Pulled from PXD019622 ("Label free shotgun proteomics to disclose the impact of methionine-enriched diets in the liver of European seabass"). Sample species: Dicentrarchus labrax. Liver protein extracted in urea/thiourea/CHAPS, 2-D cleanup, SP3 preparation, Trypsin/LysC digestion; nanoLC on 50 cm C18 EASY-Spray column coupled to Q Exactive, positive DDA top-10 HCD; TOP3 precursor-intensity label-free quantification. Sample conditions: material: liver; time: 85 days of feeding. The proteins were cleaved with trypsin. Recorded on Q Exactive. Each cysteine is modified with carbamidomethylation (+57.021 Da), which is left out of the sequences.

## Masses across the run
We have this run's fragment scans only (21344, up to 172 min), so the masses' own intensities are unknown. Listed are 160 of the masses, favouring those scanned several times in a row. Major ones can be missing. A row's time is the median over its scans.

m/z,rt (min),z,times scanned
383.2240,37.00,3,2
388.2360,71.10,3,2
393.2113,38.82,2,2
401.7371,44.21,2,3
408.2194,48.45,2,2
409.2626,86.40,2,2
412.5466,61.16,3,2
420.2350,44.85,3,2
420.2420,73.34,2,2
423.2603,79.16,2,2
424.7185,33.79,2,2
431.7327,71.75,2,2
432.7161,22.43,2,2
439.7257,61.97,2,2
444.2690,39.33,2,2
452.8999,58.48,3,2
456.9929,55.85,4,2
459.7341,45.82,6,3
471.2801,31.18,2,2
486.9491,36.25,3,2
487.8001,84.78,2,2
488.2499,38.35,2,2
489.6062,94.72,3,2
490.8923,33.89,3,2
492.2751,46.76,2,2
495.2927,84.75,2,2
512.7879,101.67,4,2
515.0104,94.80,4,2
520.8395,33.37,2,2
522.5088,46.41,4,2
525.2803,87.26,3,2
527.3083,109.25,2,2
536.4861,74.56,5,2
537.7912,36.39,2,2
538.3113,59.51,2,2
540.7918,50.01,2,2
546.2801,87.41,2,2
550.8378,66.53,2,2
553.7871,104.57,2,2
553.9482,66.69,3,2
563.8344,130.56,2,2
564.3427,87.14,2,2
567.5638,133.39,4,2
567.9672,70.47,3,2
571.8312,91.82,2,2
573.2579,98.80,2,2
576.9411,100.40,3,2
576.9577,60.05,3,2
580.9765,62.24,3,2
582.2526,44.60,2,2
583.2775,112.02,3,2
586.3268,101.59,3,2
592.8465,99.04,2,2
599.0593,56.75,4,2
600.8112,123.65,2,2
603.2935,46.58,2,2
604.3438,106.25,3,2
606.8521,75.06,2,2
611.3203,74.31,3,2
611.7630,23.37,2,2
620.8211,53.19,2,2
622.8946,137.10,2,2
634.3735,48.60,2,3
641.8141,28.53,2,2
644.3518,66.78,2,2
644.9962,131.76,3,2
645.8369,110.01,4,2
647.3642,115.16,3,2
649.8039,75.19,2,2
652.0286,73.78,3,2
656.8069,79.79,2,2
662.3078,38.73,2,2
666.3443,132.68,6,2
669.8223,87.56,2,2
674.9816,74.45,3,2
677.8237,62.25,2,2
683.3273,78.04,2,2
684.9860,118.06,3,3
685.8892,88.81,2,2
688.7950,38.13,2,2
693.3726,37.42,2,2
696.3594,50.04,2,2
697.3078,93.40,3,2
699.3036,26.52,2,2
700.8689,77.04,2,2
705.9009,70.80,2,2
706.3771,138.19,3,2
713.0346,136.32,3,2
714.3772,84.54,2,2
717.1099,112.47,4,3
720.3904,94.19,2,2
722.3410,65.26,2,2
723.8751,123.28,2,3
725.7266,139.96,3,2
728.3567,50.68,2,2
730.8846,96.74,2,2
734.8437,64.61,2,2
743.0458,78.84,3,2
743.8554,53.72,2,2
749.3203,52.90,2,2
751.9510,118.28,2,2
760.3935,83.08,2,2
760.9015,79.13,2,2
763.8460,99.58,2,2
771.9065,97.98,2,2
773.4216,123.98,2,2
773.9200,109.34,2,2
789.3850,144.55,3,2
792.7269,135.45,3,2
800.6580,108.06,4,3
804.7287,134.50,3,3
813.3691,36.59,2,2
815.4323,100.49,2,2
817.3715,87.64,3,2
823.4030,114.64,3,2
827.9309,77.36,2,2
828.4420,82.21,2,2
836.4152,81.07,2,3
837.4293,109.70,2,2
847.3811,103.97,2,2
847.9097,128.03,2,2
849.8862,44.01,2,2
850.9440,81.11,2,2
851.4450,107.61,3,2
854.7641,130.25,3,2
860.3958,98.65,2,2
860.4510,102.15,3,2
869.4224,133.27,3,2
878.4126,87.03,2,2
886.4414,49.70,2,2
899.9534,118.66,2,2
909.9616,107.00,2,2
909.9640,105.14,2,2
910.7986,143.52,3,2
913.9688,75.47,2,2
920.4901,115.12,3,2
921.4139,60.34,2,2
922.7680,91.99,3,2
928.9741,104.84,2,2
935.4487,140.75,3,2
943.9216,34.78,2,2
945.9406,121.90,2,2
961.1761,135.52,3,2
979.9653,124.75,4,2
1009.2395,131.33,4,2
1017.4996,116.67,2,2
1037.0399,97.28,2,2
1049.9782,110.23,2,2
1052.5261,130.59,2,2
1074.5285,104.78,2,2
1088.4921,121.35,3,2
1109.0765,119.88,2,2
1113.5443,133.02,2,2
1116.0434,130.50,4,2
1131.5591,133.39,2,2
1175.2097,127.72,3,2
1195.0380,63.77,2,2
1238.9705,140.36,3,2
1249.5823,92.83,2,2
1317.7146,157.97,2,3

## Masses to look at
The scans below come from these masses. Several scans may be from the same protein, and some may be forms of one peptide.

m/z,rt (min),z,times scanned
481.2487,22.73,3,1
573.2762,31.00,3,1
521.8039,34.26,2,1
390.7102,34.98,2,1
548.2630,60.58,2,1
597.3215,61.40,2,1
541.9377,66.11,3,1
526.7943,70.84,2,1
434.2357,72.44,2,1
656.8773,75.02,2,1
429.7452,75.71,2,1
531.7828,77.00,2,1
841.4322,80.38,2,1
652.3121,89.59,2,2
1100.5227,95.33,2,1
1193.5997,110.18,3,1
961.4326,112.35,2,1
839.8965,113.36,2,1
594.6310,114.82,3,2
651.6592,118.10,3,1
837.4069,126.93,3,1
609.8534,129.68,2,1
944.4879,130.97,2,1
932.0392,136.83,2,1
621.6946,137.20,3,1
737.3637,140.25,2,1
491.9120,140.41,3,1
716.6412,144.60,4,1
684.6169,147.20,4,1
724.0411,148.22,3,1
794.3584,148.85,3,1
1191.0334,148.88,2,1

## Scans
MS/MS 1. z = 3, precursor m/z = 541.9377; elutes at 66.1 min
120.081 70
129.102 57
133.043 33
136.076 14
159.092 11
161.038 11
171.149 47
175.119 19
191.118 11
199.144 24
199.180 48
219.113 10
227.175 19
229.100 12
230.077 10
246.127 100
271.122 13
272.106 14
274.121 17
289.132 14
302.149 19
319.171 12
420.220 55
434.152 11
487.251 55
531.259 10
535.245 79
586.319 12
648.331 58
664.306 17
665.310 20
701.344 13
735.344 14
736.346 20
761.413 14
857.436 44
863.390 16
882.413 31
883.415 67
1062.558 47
Candidates:
* CICKPGFLLDTSGR	0.99
From: Fibrillin-1 (fbn1, A0A8P4KN02)
Peak assignments: 175.119 is y1, 319.171 is y3, 420.220 is y4, 535.245 is y5, 648.331 is y6, 761.413 is y7, 1062.558 is y10, 274.121 is b2, 434.152 is b3, 863.390 is b7, 302.149 is y3-NH3, 133.043 is a1, 246.127 is a2, 289.132 is internal CK, 120.081 is imm F
Likely also present: ILGVDVPQDK (2+, m/z 542.31): 227.175 is b2, 487.251 is y4, 586.319 is y5, 701.344 is y6, 857.436 is y8

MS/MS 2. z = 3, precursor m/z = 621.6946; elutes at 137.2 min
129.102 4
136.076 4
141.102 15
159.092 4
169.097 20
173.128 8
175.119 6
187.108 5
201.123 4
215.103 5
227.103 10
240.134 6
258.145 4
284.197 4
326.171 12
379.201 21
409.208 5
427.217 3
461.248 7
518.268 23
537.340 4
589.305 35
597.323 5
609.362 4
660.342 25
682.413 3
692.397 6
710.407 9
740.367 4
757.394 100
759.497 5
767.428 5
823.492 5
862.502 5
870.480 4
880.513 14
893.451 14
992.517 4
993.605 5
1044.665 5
Candidates:
* LGLPEVTLGLLPAAGGTQR	0.99
From: Peroxisomal bifunctional enzyme (ehhadh, A0A8C4NT06)
Peak assignments: 175.119 is y1, 461.248 is y4, 518.268 is y5, 589.305 is y6, 660.342 is y7, 757.394 is y8, 379.201 is y8²⁺, 870.480 is y9, 284.197 is b3, 609.362 is b6, 710.407 is b7, 823.492 is b8, 880.513 is b9, 993.605 is b10, 740.367 is y8-NH3, 692.397 is b7-H2O, 862.502 is b9-H2O, 682.413 is a7, 141.102 is internal PA-CO, 169.097 is internal PA, 173.128 is internal VT-CO, 201.123 is internal VT, 227.103 is internal PE, 240.134 is internal PAA, 326.171 is internal PEV, 427.217 is internal PEVT, 597.323 is internal PEVTLG

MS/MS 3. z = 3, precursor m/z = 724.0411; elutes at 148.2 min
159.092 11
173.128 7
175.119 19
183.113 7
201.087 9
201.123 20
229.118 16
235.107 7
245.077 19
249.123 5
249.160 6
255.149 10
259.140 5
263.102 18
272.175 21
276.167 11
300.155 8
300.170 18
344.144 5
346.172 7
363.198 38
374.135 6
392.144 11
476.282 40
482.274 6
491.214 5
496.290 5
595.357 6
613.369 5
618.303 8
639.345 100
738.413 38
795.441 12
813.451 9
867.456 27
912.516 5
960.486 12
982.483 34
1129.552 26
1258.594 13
Candidates:
* WLLTVAEVEFDEVYLSTR	0.99
From: Glutathione S-transferase (gsta.1, A0A8C4DC55)
Peak assignments: 175.119 is y1, 276.167 is y2, 363.198 is y3, 476.282 is y4, 639.345 is y5, 738.413 is y6, 867.456 is y7, 982.483 is y8, 1129.552 is y9, 1258.594 is y10, 300.170 is b2, 613.369 is b5, 813.451 is b7, 912.516 is b8, 259.140 is y2-NH3, 346.172 is y3-NH3, 496.290 is b4-H2O, 595.357 is b5-H2O, 795.441 is b7-H2O, 272.175 is a2, 173.128 is internal TV-CO, 183.113 is internal TV-H2O, 201.087 is internal AE, 201.123 is internal TV, 229.118 is internal EV, 235.107 is internal FD-CO, 245.077 is internal DE, 263.102 is internal FD, 300.155 is internal VAE, 344.144 is internal DEV, 374.135 is internal EFD-H2O, 392.144 is internal EFD, 491.214 is internal VEFD, 159.092 is imm W

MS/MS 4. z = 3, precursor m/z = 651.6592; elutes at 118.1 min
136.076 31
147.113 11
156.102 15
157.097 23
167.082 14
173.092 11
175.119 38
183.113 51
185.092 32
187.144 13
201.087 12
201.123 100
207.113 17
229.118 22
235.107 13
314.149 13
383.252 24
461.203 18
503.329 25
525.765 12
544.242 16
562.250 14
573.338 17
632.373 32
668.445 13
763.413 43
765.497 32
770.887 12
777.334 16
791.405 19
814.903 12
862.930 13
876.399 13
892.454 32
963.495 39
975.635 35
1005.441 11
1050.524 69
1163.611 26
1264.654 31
Candidates:
* EVPSFETLSAEMESLKR	0.99
From: ethanolamine kinase (LOC127352879, A0A8P4G6S4)
Peak assignments: 175.119 is y1, 503.329 is y4, 632.373 is y5, 763.413 is y6, 892.454 is y7, 963.495 is y8, 1050.524 is y9, 525.765 is y9²⁺, 1163.611 is y10, 1264.654 is y11, 770.887 is y13²⁺, 862.930 is y15²⁺, 229.118 is b2, 201.123 is a2, 157.097 is internal PS-CO, 167.082 is internal PS-H2O, 173.092 is internal AE-CO, 185.092 is internal PS, 201.087 is internal AE, 207.113 is internal SF-CO, 235.107 is internal SF, 461.203 is internal PSFE, 562.250 is internal PSFET

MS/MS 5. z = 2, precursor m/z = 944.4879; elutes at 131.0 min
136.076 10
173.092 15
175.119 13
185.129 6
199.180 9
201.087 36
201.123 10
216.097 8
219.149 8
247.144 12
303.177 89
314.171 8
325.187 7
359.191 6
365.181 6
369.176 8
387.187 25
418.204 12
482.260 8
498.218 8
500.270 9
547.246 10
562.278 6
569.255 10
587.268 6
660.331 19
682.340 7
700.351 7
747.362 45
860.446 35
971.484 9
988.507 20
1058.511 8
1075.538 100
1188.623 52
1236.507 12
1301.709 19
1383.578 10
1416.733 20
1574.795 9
Candidates:
* AELGTDLLSQLSLEDQR	0.99
From: Structural maintenance of chromosomes protein (smc3, A0A8C4DIC9)
Peak assignments: 175.119 is y1, 303.177 is y2, 418.204 is y3, 547.246 is y4, 660.331 is y5, 747.362 is y6, 860.446 is y7, 988.507 is y8, 1075.538 is y9, 1188.623 is y10, 1301.709 is y11, 1416.733 is y12, 1574.795 is y14, 201.087 is b2, 314.171 is b3, 587.268 is b6, 700.351 is b7, 971.484 is y8-NH3, 1058.511 is y9-NH3, 569.255 is b6-H2O, 682.340 is b7-H2O, 173.092 is a2, 201.123 is internal LS, 216.097 is internal SQ, 387.187 is internal LGTD

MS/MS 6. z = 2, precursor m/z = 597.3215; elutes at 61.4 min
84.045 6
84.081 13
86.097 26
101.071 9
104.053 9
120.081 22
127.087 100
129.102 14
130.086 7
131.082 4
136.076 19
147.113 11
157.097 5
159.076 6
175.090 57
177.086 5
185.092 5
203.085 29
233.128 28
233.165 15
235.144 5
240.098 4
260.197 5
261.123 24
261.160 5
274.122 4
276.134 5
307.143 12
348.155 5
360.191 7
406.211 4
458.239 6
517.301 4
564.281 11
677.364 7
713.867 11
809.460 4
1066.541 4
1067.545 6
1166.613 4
Candidates:
* IFQQLSAVCK	0.95
From: Peroxisomal bifunctional enzyme (ehhadh, A0A8C4NT06)
Peak assignments: 147.113 is y1, 307.143 is y2, 406.211 is y3, 564.281 is y5, 677.364 is y6, 261.160 is b2, 129.102 is y1-H2O, 130.086 is y1-NH3, 458.239 is y8-H2O²⁺, 233.165 is a2, 84.045 is imm Q-NH3, 84.081 is imm K-NH3, 86.097 is imm L/I, 101.071 is imm Q, 120.081 is imm F

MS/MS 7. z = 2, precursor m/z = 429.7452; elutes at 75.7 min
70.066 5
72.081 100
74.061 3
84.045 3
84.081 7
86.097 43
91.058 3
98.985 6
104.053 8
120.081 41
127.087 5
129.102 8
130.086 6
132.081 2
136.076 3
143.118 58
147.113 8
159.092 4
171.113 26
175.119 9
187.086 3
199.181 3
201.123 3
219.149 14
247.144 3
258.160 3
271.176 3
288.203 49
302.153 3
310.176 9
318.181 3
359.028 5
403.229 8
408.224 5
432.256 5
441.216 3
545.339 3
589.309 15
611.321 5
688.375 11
Candidates:
* AVVWDLR	0.98
From: Protein transport protein Sec31A (SEC31A, E6ZHJ5)
Peak assignments: 175.119 is y1, 288.203 is y2, 403.229 is y3, 589.309 is y4, 688.375 is y5, 171.113 is b2, 271.176 is y2-NH3, 143.118 is a2, 72.081 is imm V, 86.097 is imm L/I, 159.092 is imm W

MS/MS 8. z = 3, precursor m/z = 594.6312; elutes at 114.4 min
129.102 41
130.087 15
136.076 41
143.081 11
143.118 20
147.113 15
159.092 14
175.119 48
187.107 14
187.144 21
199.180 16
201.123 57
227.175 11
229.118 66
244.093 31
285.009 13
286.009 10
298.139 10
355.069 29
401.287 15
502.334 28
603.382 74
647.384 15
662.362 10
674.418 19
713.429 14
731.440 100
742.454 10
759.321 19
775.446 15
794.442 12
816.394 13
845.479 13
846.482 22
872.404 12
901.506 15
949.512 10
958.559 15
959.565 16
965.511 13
Candidates: unknown

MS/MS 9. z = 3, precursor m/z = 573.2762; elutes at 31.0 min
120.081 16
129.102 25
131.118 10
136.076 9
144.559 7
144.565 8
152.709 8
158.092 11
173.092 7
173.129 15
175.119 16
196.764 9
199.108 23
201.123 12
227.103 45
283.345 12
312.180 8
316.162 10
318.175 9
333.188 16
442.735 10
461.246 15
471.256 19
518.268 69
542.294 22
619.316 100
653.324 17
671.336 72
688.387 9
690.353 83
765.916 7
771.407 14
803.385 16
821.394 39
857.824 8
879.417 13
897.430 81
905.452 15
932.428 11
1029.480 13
Candidates:
* KGDGLAEPEMATGQSAR	0.99
From: Peroxisomal bifunctional enzyme (ehhadh, A0A8C4NT06)
Peak assignments: 175.119 is y1, 333.188 is y3, 461.246 is y4, 518.268 is y5, 619.316 is y6, 690.353 is y7, 821.394 is y8, 471.256 is b5, 542.294 is b6, 671.336 is b7, 897.430 is b9, 158.092 is y1-NH3, 316.162 is y3-NH3, 803.385 is y8-H2O, 932.428 is y9-H2O, 1029.480 is y10-H2O, 653.324 is b7-H2O, 879.417 is b9-H2O, 173.092 is internal AT, 199.108 is internal EP-CO, 227.103 is internal EP

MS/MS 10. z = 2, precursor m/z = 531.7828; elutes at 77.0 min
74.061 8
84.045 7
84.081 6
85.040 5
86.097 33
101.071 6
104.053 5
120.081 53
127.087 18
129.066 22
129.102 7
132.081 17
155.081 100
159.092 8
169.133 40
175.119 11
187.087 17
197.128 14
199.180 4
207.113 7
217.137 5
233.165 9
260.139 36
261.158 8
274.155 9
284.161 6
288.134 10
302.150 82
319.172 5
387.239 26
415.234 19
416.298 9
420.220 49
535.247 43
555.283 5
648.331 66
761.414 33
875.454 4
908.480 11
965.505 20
Compared with scan 1, this peptide measures about 561.24 Da lighter. The peaks in common include that scan's y1, y3, y4, y5, y6 and y7. Moved by the same mass: that scan's b7 to 302.150 (b3 here).
Candidates:
* PGFLLDTSGR	0.99
From: Fibrillin-1 (fbn1, A0A8P4KN02)
Peak assignments: 175.119 is y1, 319.172 is y3, 420.220 is y4, 535.247 is y5, 648.331 is y6, 761.414 is y7, 908.480 is y8, 965.505 is y9, 155.081 is b2, 302.150 is b3, 415.234 is b4, 127.087 is a2, 274.155 is a3, 387.239 is a4, 233.165 is internal FL-CO, 261.158 is internal FL, 74.061 is imm T, 86.097 is imm L/I, 120.081 is imm F

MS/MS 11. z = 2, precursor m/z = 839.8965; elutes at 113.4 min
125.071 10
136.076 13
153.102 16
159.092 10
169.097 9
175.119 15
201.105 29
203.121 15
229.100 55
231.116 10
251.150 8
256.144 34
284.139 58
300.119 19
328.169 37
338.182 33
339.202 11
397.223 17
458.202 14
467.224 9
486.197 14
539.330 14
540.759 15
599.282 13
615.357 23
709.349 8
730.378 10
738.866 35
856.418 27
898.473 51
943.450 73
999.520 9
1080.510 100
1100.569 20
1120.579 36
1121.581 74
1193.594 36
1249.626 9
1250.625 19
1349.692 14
Candidates:
* SDPWLHSFLEEYR	0.99
From: Peroxisomal bifunctional enzyme (ehhadh, A0A8C4NT06)
Peak assignments: 175.119 is y1, 338.182 is y2, 467.224 is y3, 709.349 is y5, 856.418 is y6, 943.450 is y7, 1080.510 is y8, 540.759 is y8²⁺, 1193.594 is y9, 738.866 is y11²⁺, 300.119 is b3, 486.197 is b4, 599.282 is b5, 458.202 is a4, 251.150 is internal LH, 256.144 is internal PW-CO, 284.139 is internal PW, 397.223 is internal PWL, 136.076 is imm Y, 159.092 is imm W

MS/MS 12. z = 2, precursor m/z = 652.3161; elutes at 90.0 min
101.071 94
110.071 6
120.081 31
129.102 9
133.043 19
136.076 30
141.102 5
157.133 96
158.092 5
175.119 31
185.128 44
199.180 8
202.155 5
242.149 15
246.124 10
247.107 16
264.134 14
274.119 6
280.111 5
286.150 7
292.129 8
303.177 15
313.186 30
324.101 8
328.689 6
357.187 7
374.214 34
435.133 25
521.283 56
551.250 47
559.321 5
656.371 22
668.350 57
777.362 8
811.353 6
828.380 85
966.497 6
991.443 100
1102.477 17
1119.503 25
Candidates:
* ALQYCFFAQR	0.99
From: Peroxisomal bifunctional enzyme (ehhadh, A0A8C4NT06)
Peak assignments: 175.119 is y1, 303.177 is y2, 374.214 is y3, 521.283 is y4, 668.350 is y5, 828.380 is y6, 991.443 is y7, 1119.503 is y8, 185.128 is b2, 313.186 is b3, 158.092 is y1-NH3, 286.150 is y2-NH3, 357.187 is y3-NH3, 811.353 is y6-NH3, 1102.477 is y8-NH3, 157.133 is a2, 242.149 is internal LQ, 264.134 is internal QY-CO, 292.129 is internal QY, 324.101 is internal YC, 101.071 is imm Q, 120.081 is imm F, 133.043 is imm C(cam), 136.076 is imm Y

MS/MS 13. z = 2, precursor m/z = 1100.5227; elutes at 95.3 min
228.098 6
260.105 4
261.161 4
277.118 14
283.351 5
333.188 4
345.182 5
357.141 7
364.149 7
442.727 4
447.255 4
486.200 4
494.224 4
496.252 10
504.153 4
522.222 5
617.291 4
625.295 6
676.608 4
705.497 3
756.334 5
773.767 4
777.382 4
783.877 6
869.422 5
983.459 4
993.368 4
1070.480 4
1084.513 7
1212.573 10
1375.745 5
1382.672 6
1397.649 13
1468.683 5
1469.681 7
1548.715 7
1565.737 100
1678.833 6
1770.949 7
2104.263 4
Candidates:
* FESSALPAGQQTNLMEYASR	0.99
From: Heat shock protein 75 kDa, mitochondrial (trap1, A0A8P4GB56)
Peak assignments: 333.188 is y3, 496.252 is y4, 625.295 is y5, 756.334 is y6, 869.422 is y7, 983.459 is y8, 1084.513 is y9, 1212.573 is y10, 1397.649 is y12, 1468.683 is y13, 1565.737 is y14, 1678.833 is y15, 277.118 is b2, 364.149 is b3, 522.222 is b5, 1548.715 is y14-NH3, 617.291 is b6-H2O, 494.224 is a5, 1469.681 is y13 13C

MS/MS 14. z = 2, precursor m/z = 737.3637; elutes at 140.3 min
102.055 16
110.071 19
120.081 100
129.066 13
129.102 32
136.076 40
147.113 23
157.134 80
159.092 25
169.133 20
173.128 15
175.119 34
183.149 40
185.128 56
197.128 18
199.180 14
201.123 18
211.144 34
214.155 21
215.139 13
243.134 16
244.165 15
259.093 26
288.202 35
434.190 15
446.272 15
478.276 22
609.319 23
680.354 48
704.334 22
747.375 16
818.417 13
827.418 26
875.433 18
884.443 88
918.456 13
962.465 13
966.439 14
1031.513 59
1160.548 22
Candidates:
* ALEEFGFAMGVFR	0.99
From: Peroxisomal bifunctional enzyme (ehhadh, A0A8C4NT06)
Peak assignments: 175.119 is y1, 478.276 is y4, 609.319 is y5, 680.354 is y6, 827.418 is y7, 884.443 is y8, 1031.513 is y9, 1160.548 is y10, 185.128 is b2, 157.134 is a2, 215.139 is internal LE-CO, 243.134 is internal LE, 259.093 is internal EE, 102.055 is imm E, 120.081 is imm F

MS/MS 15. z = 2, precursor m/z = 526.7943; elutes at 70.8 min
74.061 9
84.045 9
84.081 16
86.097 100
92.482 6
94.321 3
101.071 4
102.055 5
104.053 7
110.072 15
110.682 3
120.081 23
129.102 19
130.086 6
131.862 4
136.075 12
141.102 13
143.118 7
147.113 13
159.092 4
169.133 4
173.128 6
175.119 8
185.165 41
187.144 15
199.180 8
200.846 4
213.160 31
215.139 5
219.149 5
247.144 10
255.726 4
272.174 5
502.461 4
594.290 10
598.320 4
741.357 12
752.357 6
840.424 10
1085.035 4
Candidates:
* VLVFSQMTK	0.98
From: DNA helicase (chd4b, A0A8C4EWP5)
Peak assignments: 147.113 is y1, 594.290 is y5, 741.357 is y6, 840.424 is y7, 213.160 is b2, 129.102 is y1-H2O, 130.086 is y1-NH3, 185.165 is a2, 219.149 is internal VF-CO, 247.144 is internal VF, 74.061 is imm T, 84.045 is imm Q-NH3, 84.081 is imm K-NH3, 86.097 is imm L/I, 101.071 is imm Q, 104.053 is imm M, 120.081 is imm F

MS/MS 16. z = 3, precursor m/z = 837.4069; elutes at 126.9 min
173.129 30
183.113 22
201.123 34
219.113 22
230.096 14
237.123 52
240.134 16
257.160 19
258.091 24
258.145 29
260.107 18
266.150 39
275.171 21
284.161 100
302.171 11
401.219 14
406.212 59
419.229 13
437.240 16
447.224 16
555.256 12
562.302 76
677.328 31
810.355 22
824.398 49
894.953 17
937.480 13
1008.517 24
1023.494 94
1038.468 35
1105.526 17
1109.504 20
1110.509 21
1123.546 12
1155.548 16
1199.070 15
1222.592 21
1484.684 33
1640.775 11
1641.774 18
Candidates:
* ISTYPCPRPSDLDALFDGVMQK	0.99
From: Peroxisomal bifunctional enzyme (ehhadh, A0A8C4NT06)
Peak assignments: 275.171 is y2, 406.212 is y3, 562.302 is y5, 677.328 is y6, 824.398 is y7, 937.480 is y8, 1008.517 is y9, 1123.546 is y10, 894.953 is y16²⁺, 1023.494 is y18²⁺, 1155.548 is y20²⁺, 1199.070 is y21²⁺, 201.123 is b2, 302.171 is b3, 257.160 is y2-H2O, 258.145 is y2-NH3, 1105.526 is y10-H2O, 183.113 is b2-H2O, 284.161 is b3-H2O, 447.224 is b4-H2O, 1484.684 is b13-H2O, 173.129 is a2, 230.096 is internal PC-CO, 258.091 is internal PC, 260.107 is internal MQ

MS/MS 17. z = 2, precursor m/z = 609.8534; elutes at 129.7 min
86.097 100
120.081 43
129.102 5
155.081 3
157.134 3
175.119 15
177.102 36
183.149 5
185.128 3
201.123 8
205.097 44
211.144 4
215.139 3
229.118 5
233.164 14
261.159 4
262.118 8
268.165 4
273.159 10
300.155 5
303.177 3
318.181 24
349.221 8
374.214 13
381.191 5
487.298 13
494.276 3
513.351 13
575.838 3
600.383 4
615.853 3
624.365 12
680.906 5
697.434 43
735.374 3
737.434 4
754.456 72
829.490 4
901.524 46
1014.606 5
Candidates:
* GFLFGPLLAQR	0.99
From: Adenine phosphoribosyltransferase (aprt, A0A8P4GEQ2)
Peak assignments: 175.119 is y1, 303.177 is y2, 374.214 is y3, 487.298 is y4, 600.383 is y5, 697.434 is y6, 349.221 is y6²⁺, 754.456 is y7, 901.524 is y8, 1014.606 is y9, 205.097 is b2, 318.181 is b3, 737.434 is y7-NH3, 177.102 is a2, 155.081 is internal GP, 157.134 is internal LA-CO, 183.149 is internal PL-CO, 185.128 is internal LA, 211.144 is internal PL, 233.164 is internal FL-CO, 261.159 is internal FL, 268.165 is internal GPL, 86.097 is imm L/I, 120.081 is imm F

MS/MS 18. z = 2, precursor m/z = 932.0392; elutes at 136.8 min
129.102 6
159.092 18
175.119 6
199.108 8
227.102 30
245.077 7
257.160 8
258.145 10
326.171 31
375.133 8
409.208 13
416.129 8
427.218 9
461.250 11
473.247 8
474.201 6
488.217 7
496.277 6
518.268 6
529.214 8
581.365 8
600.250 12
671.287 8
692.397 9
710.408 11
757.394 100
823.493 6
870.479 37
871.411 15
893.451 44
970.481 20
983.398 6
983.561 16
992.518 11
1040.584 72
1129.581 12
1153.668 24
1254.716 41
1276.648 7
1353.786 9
The same neutral mass as scan 2, in a different charge state and at about the same time. The peaks in common include scan 2's b7, b8, y1, y4, y5, y8 and y9.
Candidates:
* LGLPEVTLGLLPAAGGTQR	0.99
From: Peroxisomal bifunctional enzyme (ehhadh, A0A8C4NT06)
Peak assignments: 175.119 is y1, 461.250 is y4, 518.268 is y5, 757.394 is y8, 870.479 is y9, 983.561 is y10, 1040.584 is y11, 1153.668 is y12, 1254.716 is y13, 1353.786 is y14, 710.408 is b7, 823.493 is b8, 692.397 is b7-H2O, 199.108 is internal PE-CO, 227.102 is internal PE, 326.171 is internal PEV, 427.218 is internal PEVT
Likely also present: VDMGALFHVPTSFWQK (2+, m/z 931.97): 474.201 is b5, 871.411 is b8, 893.451 is y7, 970.481 is b9, 992.518 is y8, 1129.581 is y9, 1276.648 is y10

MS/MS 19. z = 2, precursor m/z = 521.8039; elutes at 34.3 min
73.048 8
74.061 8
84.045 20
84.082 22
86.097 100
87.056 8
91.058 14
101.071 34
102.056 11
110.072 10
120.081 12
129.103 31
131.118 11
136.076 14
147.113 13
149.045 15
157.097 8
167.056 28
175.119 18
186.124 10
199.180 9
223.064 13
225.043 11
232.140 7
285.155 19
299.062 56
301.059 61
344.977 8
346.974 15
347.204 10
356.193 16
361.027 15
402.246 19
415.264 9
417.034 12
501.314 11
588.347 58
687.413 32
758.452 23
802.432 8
Candidates:
* VGQAVSVAVGR	0.99
From: Alpha-catulin (ctnnal1, A0A8P4KIS6)
Peak assignments: 175.119 is y1, 232.140 is y2, 402.246 is y4, 501.314 is y5, 588.347 is y6, 687.413 is y7, 758.452 is y8, 157.097 is b2, 285.155 is b3, 356.193 is b4, 129.103 is a2, 84.045 is imm Q-NH3, 101.071 is imm Q

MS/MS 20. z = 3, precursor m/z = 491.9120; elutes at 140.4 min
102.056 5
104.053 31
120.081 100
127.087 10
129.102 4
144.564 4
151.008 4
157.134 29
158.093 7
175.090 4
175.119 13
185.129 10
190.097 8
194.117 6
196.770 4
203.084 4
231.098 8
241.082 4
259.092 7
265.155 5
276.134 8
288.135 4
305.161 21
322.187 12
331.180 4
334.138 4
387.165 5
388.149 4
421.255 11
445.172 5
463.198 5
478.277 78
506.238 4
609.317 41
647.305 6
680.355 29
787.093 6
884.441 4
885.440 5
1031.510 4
The same neutral mass as scan 14, in a different charge state and at about the same time. Shared peaks include that scan's b2, y1, y4, y5, y6, y8 and y9.
Candidates:
* ALEEFGFAMGVFR	0.99
From: Peroxisomal bifunctional enzyme (ehhadh, A0A8C4NT06)
Peak assignments: 175.119 is y1, 322.187 is y2, 421.255 is y3, 478.277 is y4, 609.317 is y5, 305.161 is y5²⁺, 680.355 is y6, 884.441 is y8, 1031.510 is y9, 185.129 is b2, 647.305 is b6, 158.093 is y1-NH3, 157.134 is a2, 175.090 is internal AM-CO, 203.084 is internal AM, 231.098 is internal EE-CO, 241.082 is internal EE-H2O, 259.092 is internal EE, 276.134 is internal GFA, 288.135 is internal MGV, 334.138 is internal EFG, 102.056 is imm E, 104.053 is imm M, 120.081 is imm F, 885.440 is y8 13C

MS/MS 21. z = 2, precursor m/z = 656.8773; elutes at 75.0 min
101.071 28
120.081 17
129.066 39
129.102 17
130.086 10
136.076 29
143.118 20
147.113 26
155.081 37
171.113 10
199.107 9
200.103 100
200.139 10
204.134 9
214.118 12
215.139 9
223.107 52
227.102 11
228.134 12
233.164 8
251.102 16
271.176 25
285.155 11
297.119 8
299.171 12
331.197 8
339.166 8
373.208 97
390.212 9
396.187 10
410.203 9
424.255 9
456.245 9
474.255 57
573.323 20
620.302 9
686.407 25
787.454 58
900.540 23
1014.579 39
Candidates:
* GAAVNLTLVTPEK	0.99
From: Mitochondrial glutamate carrier 1 (slc25a22a, A0A8P4G680)
Peak assignments: 147.113 is y1, 373.208 is y3, 474.255 is y4, 573.323 is y5, 686.407 is y6, 787.454 is y7, 900.540 is y8, 1014.579 is y9, 129.066 is b2, 200.103 is b3, 299.171 is b4, 129.102 is y1-H2O, 130.086 is y1-NH3, 456.245 is y4-H2O, 396.187 is b5-NH3, 101.071 is a2, 271.176 is a4, 143.118 is internal AV-CO, 171.113 is internal AV, 199.107 is internal TP, 200.139 is internal NL-CO, 214.118 is internal VN, 215.139 is internal LT, 227.102 is internal PE, 228.134 is internal NL, 285.155 is internal AVN

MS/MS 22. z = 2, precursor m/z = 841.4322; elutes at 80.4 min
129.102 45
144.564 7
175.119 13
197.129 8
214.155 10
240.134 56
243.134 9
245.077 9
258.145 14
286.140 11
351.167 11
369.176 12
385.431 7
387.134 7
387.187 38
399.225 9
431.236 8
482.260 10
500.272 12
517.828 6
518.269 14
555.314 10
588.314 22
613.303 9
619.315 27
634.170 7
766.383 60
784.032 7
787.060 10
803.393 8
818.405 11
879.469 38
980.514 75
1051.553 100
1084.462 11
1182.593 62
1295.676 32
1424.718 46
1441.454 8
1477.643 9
Candidates:
* EKELMATLFTSGQAR	0.99
From: Peroxisomal bifunctional enzyme (ehhadh, A0A8C4NT06)
Peak assignments: 175.119 is y1, 431.236 is y4, 518.269 is y5, 619.315 is y6, 766.383 is y7, 879.469 is y8, 980.514 is y9, 1051.553 is y10, 1182.593 is y11, 1295.676 is y12, 1424.718 is y13, 258.145 is b2, 387.187 is b3, 500.272 is b4, 803.393 is b7, 240.134 is b2-H2O, 369.176 is b3-H2O, 482.260 is b4-H2O, 613.303 is b5-H2O, 243.134 is internal EL

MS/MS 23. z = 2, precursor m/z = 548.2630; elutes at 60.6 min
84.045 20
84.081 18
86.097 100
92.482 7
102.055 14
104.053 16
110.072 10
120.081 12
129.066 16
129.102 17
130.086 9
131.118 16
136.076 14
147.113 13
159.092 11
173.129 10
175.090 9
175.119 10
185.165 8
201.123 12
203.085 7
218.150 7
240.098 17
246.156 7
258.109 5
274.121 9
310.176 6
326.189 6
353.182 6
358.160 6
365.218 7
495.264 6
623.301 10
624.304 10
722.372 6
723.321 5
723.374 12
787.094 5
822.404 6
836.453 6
Candidates:
* LCVYSYYK	0.99
From: PLAC domain-containing protein (A0A8C4E9K7)
Peak assignments: 147.113 is y1, 310.176 is y2, 822.404 is y6, 274.121 is b2, 129.102 is y1-H2O, 130.086 is y1-NH3, 84.081 is imm K-NH3, 86.097 is imm L/I, 136.076 is imm Y

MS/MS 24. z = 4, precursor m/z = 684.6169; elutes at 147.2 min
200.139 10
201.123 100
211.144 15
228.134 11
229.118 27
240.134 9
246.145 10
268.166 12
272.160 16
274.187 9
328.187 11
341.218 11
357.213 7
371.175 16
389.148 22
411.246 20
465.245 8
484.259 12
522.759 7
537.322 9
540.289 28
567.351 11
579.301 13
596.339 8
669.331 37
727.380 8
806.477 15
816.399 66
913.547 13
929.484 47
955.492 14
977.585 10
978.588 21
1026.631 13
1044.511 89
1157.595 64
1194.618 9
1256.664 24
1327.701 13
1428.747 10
Candidates:
* DICPILKDPAALTAVIDLFEEHVR	0.99
From: Adenine phosphoribosyltransferase (aprt, A0A8P4GEQ2)
Peak assignments: 274.187 is y2, 411.246 is y3, 540.289 is y4, 669.331 is y5, 816.399 is y6, 929.484 is y7, 465.245 is y7²⁺, 1044.511 is y8, 522.759 is y8²⁺, 1157.595 is y9, 579.301 is y9²⁺, 1256.664 is y10, 1327.701 is y11, 1428.747 is y12, 229.118 is b2, 389.148 is b3, 955.492 is b8, 1194.618 is b11, 201.123 is a2, 211.144 is internal PI, 240.134 is internal PAA, 272.160 is internal TAV, 328.187 is internal VID, 357.213 is internal LKD, 371.175 is internal ICP, 484.259 is internal ICPI, 567.351 is internal PILKD

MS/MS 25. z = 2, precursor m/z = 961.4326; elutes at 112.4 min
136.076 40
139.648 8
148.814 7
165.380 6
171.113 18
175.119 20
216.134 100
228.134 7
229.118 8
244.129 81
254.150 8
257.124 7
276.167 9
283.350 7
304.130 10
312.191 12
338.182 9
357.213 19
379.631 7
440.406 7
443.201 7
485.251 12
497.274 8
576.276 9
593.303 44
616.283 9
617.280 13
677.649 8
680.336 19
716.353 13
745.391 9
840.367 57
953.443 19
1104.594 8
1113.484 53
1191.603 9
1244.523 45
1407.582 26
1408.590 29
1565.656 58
Candidates:
* NLIGTYM[+15.9949]CICSPGYTR	0.99
From: Fibrillin-1 (fbn1, A0A8P4KN02)
Peak assignments: 175.119 is y1, 276.167 is y2, 593.303 is y5, 680.336 is y6, 840.367 is y7, 953.443 is y8, 1113.484 is y9, 228.134 is b2, 576.276 is y5-NH3, 745.391 is b7-CH4SO, 136.076 is imm Y

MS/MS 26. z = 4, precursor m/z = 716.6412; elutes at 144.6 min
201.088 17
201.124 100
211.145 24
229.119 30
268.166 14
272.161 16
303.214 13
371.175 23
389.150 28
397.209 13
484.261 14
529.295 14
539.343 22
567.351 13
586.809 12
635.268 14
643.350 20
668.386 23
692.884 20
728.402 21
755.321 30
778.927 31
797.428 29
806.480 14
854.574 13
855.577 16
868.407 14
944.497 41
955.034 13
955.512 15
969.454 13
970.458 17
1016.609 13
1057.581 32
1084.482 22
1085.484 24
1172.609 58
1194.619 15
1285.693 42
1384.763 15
Relative to scan 24, the neutral mass is about 128.10 Da heavier. Recurring here: that scan's b2, b3 and b11. Moved by the same mass: that scan's y3 to 539.343 (y4 here), y4 to 668.386 (y5 here), y5 to 797.428 (y6 here), y6 to 944.497 (y7 here), y7 to 1057.581 (y8 here).
Candidates:
* DICPILKDPAALTAVIDLFEEHVRK	0.99
From: Adenine phosphoribosyltransferase (aprt, A0A8P4GEQ2)
Peak assignments: 303.214 is y2, 539.343 is y4, 668.386 is y5, 797.428 is y6, 944.497 is y7, 1057.581 is y8, 529.295 is y8²⁺, 1172.609 is y9, 586.809 is y9²⁺, 1285.693 is y10, 643.350 is y10²⁺, 1384.763 is y11, 692.884 is y11²⁺, 728.402 is y12²⁺, 778.927 is y13²⁺, 955.034 is y17²⁺, 229.119 is b2, 389.150 is b3, 1194.619 is b11, 201.124 is a2, 211.145 is internal PI, 272.161 is internal TAV, 371.175 is internal ICP, 484.261 is internal ICPI, 567.351 is internal PILKD

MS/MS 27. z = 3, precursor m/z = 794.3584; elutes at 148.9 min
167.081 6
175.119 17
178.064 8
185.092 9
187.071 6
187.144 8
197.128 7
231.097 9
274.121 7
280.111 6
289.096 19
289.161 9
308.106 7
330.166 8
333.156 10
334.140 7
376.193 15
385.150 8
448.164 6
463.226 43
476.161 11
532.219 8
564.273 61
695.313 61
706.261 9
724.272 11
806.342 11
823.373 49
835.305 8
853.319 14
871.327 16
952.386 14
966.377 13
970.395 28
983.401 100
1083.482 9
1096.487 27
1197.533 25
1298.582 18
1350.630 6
Candidates:
* EGFCFTEVLTTLCQMTSSNR	0.99
From: Fibrillin-1 (fbn1, A0A8P4KN02)
Peak assignments: 175.119 is y1, 289.161 is y2, 376.193 is y3, 463.226 is y4, 564.273 is y5, 695.313 is y6, 823.373 is y7, 983.401 is y8, 1096.487 is y9, 1197.533 is y10, 1298.582 is y11, 187.071 is b2, 334.140 is b3, 871.327 is b7, 970.395 is b8, 1083.482 is b9, 806.342 is y7-NH3, 966.377 is y8-NH3, 476.161 is b4-H2O, 724.272 is b6-H2O, 853.319 is b7-H2O, 952.386 is b8-H2O, 231.097 is internal TE, 274.121 is internal LC, 280.111 is internal FC-CO, 289.096 is internal CQ, 308.106 is internal FC, 330.166 is internal TEV

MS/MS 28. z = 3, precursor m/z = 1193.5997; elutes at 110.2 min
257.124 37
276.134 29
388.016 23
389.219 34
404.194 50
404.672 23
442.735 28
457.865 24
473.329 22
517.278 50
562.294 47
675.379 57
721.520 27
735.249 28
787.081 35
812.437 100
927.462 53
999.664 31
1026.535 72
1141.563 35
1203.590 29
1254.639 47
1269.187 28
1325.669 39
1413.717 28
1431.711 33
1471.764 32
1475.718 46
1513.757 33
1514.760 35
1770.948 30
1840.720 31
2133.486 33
Candidates:
* IFQQLSAVCKPGTFLCTNTSALDVDHLASQTR	0.90
From: Peroxisomal bifunctional enzyme (ehhadh, A0A8C4NT06)
Peak assignments: 562.294 is y5, 675.379 is y6, 812.437 is y7, 927.462 is y8, 1026.535 is y9, 1141.563 is y10, 1254.639 is y11, 1325.669 is y12, 1513.757 is y14, 1431.711 is y26²⁺, 389.219 is b3, 517.278 is b4, 1413.717 is b13-NH3, 257.124 is internal QQ, 276.134 is internal FQ, 404.194 is internal FQQ, 1514.760 is y14 13C

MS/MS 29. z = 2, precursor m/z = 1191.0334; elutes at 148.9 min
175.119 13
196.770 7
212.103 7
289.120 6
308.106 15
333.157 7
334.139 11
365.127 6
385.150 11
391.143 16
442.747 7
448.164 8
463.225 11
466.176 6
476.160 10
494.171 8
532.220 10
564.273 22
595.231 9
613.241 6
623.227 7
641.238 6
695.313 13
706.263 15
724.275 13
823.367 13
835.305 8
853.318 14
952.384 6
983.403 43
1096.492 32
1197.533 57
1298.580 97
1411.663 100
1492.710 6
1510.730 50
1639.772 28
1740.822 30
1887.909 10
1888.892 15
Same neutral mass as scan 27, at another charge and at about the same time. Shared peaks include that scan's y4, y5, y6, y7, y8, y9, y10 and y11.
Candidates:
* EGFCFTEVLTTLCQMTSSNR	0.99
From: Fibrillin-1 (fbn1, A0A8P4KN02)
Peak assignments: 175.119 is y1, 463.225 is y4, 564.273 is y5, 695.313 is y6, 823.367 is y7, 983.403 is y8, 1096.492 is y9, 1197.533 is y10, 1298.580 is y11, 1411.663 is y12, 1510.730 is y13, 1639.772 is y14, 1740.822 is y15, 334.139 is b3, 494.171 is b4, 641.238 is b5, 1492.710 is y13-H2O, 476.160 is b4-H2O, 623.227 is b5-H2O, 724.275 is b6-H2O, 853.318 is b7-H2O, 952.384 is b8-H2O, 466.176 is a4, 613.241 is a5, 308.106 is internal FC, 365.127 is internal GFC

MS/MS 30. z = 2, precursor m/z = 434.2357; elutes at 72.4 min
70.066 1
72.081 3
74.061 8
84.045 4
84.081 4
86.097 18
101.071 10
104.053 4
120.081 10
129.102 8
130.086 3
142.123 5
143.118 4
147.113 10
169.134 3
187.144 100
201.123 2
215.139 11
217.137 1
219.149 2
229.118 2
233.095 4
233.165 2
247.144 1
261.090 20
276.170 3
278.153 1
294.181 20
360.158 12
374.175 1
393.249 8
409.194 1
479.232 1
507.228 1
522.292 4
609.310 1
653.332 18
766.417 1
Candidates:
* TIMEVFK	0.99
From: Glutathione S-transferase (gsta.1, A0A8C4DC55)
Peak assignments: 147.113 is y1, 294.181 is y2, 393.249 is y3, 522.292 is y4, 653.332 is y5, 766.417 is y6, 215.139 is b2, 129.102 is y1-H2O, 130.086 is y1-NH3, 276.170 is y2-H2O, 74.061 is a1, 187.144 is a2, 201.123 is internal EV-CO, 219.149 is internal VF-CO, 229.118 is internal EV, 233.095 is internal ME-CO, 247.144 is internal VF, 261.090 is internal ME, 360.158 is internal MEV, 374.175 is internal IME, 507.228 is internal MEVF, 72.081 is imm V, 84.045 is imm E-H2O, 84.081 is imm K-NH3, 86.097 is imm L/I, 104.053 is imm M, 120.081 is imm F

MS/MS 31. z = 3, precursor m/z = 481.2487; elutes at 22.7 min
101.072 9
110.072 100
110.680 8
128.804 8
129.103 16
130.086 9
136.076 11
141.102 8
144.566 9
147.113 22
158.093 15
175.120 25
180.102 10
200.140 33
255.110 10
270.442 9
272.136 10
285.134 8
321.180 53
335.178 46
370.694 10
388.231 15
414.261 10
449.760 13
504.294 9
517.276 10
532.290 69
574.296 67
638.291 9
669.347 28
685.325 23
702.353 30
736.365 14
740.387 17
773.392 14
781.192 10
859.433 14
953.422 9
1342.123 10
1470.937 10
Candidates:
* DRLFHAQGEAAAR	0.99
From: Protein transport protein Sec31A (SEC31A, E6ZHJ5)
Peak assignments: 175.120 is y1, 388.231 is y4, 517.276 is y5, 574.296 is y6, 702.353 is y7, 773.392 is y8, 272.136 is b2, 532.290 is b4, 669.347 is b5, 335.178 is b5²⁺, 740.387 is b6, 370.694 is b6²⁺, 158.093 is y1-NH3, 685.325 is y7-NH3, 255.110 is b2-NH3, 504.294 is a4, 285.134 is internal FH, 101.072 is imm Q, 110.072 is imm H

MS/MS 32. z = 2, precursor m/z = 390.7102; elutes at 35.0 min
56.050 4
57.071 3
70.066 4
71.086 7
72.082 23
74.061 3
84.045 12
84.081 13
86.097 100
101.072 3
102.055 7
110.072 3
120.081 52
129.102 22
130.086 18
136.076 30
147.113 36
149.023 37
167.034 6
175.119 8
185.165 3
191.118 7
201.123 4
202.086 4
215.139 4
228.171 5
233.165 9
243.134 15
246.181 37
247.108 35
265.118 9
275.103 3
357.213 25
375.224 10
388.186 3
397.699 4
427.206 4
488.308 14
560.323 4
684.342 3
Candidates: unassigned

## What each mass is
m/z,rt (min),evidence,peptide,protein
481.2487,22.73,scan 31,DRLFHAQGEAAAR,SEC31A
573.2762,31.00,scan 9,KGDGLAEPEMATGQSAR,ehhadh
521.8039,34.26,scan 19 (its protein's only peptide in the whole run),VGQAVSVAVGR,ctnnal1 (rests on one peptide)
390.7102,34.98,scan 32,unassigned,-
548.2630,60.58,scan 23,LCVYSYYK,PLAC domain-containing protein (A0A8C4E9K7)
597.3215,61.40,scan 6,IFQQLSAVCK,ehhadh
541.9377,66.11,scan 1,CICKPGFLLDTSGR,fbn1
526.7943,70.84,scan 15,VLVFSQMTK,chd4b
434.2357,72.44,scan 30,TIMEVFK,gsta.1
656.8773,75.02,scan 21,GAAVNLTLVTPEK,slc25a22a
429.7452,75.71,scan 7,AVVWDLR,SEC31A
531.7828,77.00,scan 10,PGFLLDTSGR,fbn1
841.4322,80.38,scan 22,EKELMATLFTSGQAR,ehhadh
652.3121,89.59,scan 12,ALQYCFFAQR,ehhadh
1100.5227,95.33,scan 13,FESSALPAGQQTNLMEYASR,trap1
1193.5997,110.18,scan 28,IFQQLSAVCKPGTFLCTNTSALDVDHLASQTR,ehhadh
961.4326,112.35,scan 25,NLIGTYM[+15.9949]CICSPGYTR,fbn1
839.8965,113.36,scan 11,SDPWLHSFLEEYR,ehhadh
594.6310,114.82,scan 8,unassigned,-
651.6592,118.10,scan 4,EVPSFETLSAEMESLKR,ethanolamine kinase (A0A8P4G6S4)
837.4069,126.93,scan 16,ISTYPCPRPSDLDALFDGVMQK,ehhadh
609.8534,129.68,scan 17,GFLFGPLLAQR,aprt
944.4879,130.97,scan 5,AELGTDLLSQLSLEDQR,smc3
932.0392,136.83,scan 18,LGLPEVTLGLLPAAGGTQR,ehhadh
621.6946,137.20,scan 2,LGLPEVTLGLLPAAGGTQR,ehhadh
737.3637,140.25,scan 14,ALEEFGFAMGVFR,ehhadh
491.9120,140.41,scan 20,ALEEFGFAMGVFR,ehhadh
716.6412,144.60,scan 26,DICPILKDPAALTAVIDLFEEHVRK,aprt
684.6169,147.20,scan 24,DICPILKDPAALTAVIDLFEEHVR,aprt
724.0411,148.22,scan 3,WLLTVAEVEFDEVYLSTR,gsta.1
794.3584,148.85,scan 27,EGFCFTEVLTTLCQMTSSNR,fbn1
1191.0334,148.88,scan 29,EGFCFTEVLTTLCQMTSSNR,fbn1

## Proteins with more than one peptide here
- Scans 1, 10, 25, 27 and 29: 4 peptides of Fibrillin-1 (fbn1, A0A8P4KN02). These scans cover residues 634-647, 2306-2321 and 2375-2394 of its 2914 residues.
- Scans 2, 6, 9, 11, 12, 14, 16, 18, 20, 22 and 28: 9 peptides of Peroxisomal bifunctional enzyme (ehhadh, A0A8C4NT06). These scans cover residues 119-137, 197-218, 251-275, 388-419, 504-516, 531-547 and 588-600 of its 719 residues.
- Scans 3 and 30: 2 peptides of Glutathione S-transferase (gsta.1, A0A8C4DC55). These scans cover residues 21-38 and 211-217 of its 223 residues.
- Scans 7 and 31: 2 peptides of Protein transport protein Sec31A (SEC31A, E6ZHJ5). These scans cover residues 192-198 and 784-796 of its 1220 residues.
- Scans 17, 24 and 26: 3 peptides of Adenine phosphoribosyltransferase (aprt, A0A8P4GEQ2). These scans cover residues 31-55 and 70-80 of its 181 residues.